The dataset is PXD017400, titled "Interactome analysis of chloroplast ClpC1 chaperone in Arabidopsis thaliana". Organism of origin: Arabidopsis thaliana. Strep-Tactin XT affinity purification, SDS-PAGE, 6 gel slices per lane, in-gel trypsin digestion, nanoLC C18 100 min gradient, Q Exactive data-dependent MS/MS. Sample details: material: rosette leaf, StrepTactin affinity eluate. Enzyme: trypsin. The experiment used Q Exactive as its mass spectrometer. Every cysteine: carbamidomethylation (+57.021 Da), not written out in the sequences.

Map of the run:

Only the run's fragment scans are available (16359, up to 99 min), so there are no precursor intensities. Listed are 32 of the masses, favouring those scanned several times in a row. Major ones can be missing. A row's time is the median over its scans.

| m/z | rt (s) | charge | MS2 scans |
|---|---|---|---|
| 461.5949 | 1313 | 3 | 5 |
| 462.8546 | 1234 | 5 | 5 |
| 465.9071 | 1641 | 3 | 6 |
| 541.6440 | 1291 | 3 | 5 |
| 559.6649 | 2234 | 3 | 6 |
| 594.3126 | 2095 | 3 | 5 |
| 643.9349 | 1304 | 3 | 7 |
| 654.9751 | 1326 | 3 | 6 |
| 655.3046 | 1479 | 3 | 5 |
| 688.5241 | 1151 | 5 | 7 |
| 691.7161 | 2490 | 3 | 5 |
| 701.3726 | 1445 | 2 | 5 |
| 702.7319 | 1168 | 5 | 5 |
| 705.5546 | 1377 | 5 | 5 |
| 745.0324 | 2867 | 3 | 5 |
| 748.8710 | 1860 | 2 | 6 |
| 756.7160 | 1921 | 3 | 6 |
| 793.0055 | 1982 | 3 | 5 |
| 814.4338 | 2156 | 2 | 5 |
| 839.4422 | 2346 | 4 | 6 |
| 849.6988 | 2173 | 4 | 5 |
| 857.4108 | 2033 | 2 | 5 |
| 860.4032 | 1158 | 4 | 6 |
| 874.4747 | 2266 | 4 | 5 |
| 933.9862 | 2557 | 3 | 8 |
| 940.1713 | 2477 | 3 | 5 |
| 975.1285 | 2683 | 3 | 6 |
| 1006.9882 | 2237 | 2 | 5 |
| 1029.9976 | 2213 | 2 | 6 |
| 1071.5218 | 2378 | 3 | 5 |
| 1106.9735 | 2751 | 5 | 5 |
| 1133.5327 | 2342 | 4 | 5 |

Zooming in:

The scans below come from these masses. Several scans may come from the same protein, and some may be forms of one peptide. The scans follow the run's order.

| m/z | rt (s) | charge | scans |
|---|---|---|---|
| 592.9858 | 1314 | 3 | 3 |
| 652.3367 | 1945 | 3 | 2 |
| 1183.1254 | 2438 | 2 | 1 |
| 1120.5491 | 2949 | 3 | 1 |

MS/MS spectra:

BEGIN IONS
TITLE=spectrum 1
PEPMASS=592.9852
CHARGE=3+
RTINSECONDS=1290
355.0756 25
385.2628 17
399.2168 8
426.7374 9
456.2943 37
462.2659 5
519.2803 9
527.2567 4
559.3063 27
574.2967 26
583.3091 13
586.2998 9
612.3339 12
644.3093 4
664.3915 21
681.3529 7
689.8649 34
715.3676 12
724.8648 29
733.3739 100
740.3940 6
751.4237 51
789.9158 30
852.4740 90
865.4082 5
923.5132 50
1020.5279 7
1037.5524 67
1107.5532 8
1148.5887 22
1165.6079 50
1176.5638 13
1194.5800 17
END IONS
Candidates, best first:
1) TPISGGVQNATSAHALPR, 99%
Protein: CREG-like beta-barrel domain-containing protein (AXX17_At3g22590, A0A178VLY9)
Identified fragments:
y3: 385.2628
y8^2: 426.7374
y4: 456.2943
y10^2: 519.2803
y17^3: 559.3063
y11-H2O^2: 574.2967
y11^2: 583.3091
b7: 612.3339
y6: 664.3915
y14-NH3^2: 681.3529
y14^2: 689.8649
y15-NH3^2: 724.8648
y15^2: 733.3739
b8: 740.3940
y7: 751.4237
y16^2: 789.9158
y8: 852.4740
y9: 923.5132
y10-NH3: 1020.5279
y10: 1037.5524
y11-NH3: 1148.5887
y11: 1165.6079

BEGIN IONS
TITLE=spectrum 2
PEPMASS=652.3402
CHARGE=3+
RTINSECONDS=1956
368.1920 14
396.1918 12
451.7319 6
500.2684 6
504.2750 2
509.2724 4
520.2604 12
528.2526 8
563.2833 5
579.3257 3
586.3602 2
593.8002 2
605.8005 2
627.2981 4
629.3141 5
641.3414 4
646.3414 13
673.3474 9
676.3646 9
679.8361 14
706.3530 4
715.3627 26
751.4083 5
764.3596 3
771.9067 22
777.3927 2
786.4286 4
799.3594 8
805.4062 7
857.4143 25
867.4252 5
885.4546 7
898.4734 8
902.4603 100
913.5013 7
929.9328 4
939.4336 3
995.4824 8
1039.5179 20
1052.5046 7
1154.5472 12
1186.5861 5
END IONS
Candidates, best first:
1) QGNLLATAFHPELTADTR, 99%
Protein: Probable pyridoxal 5'-phosphate synthase subunit PDX2 (PDX2, Q8LAD0)
Identified fragments:
b4-NH3: 396.1918
y8^2: 451.7319
b5-NH3: 509.2724
y9^2: 520.2604
y5: 563.2833
b6-H2O: 579.3257
y10^2: 593.8002
PELTAD internal: 627.2981
y11^2: 629.3141
precursor-H2O^3: 646.3414
y6: 676.3646
y12^2: 679.8361
y13-H2O^2: 706.3530
y13^2: 715.3627
b8-H2O: 751.4083
y14^2: 771.9067
y7: 805.4062
y16^2: 885.4546
b9-H2O: 898.4734
y8: 902.4603
y9: 1039.5179
y10: 1186.5861

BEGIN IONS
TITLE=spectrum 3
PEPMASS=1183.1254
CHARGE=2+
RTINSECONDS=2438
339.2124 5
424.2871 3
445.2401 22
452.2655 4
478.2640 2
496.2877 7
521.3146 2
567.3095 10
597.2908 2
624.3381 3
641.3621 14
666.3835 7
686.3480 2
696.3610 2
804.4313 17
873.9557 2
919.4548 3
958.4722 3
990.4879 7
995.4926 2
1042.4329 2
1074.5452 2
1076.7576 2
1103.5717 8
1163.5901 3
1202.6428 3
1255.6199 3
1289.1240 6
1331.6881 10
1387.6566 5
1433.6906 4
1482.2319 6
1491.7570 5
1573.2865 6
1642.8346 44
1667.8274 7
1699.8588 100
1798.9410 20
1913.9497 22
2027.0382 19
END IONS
Candidates, best first:
1) APAVLDVGPDVEVLADYPVPSNK, 99%
Protein: Probable pyridoxal 5'-phosphate synthase subunit PDX2 (PDX2, Q8LAD0)
Identified fragments:
y4: 445.2401
b6: 567.3095
y6-NH3: 624.3381
y6: 641.3621
b7: 666.3835
y7: 804.4313
y8: 919.4548
y9: 990.4879
y10: 1103.5717
b12: 1163.5901
y11: 1202.6428
y12: 1331.6881
y15: 1642.8346
y16: 1699.8588
y17: 1798.9410
y18: 1913.9497
y19: 2027.0382

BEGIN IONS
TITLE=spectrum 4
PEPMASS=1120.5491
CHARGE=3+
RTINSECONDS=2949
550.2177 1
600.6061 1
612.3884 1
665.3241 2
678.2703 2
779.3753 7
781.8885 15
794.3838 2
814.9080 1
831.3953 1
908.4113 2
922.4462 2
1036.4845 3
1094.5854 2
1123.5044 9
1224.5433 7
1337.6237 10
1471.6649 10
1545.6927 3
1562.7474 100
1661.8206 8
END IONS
Candidates, best first:
1) NFFGSQIQSFEADILVPQLTSQEGGPETYR selected as M+1, 90%
Protein: Probable pyridoxal 5'-phosphate synthase subunit PDX2 (PDX2, Q8LAD0)
Identified fragments:
y5: 665.3241
y7: 779.3753
y14^2: 781.8885
b7: 794.3838
y15^2: 831.3953
y8: 908.4113
b8: 922.4462
y9: 1036.4845
y10: 1123.5044
y11: 1224.5433
y12: 1337.6237
b13: 1471.6649
y14-NH3: 1545.6927
y14: 1562.7474
y15: 1661.8206

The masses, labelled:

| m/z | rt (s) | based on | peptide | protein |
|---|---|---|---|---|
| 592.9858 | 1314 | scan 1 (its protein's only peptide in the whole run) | TPISGGVQNATSAHALPR | CREG-like beta-barrel domain-containing protein (A0A178VLY9) (rests on one peptide) |
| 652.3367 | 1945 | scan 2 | QGNLLATAFHPELTADTR | PDX2 |
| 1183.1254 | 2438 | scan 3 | APAVLDVGPDVEVLADYPVPSNK | PDX2 |
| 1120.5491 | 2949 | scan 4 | NFFGSQIQSFEADILVPQLTSQEGGPETYR selected as M+1 | PDX2 |

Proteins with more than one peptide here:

- Scans 2, 3 and 4: 3 peptides of Probable pyridoxal 5'-phosphate synthase subunit PDX2 (PDX2, Q8LAD0). These scans cover residues 109-138, 144-166 and 193-210 of its 255 residues.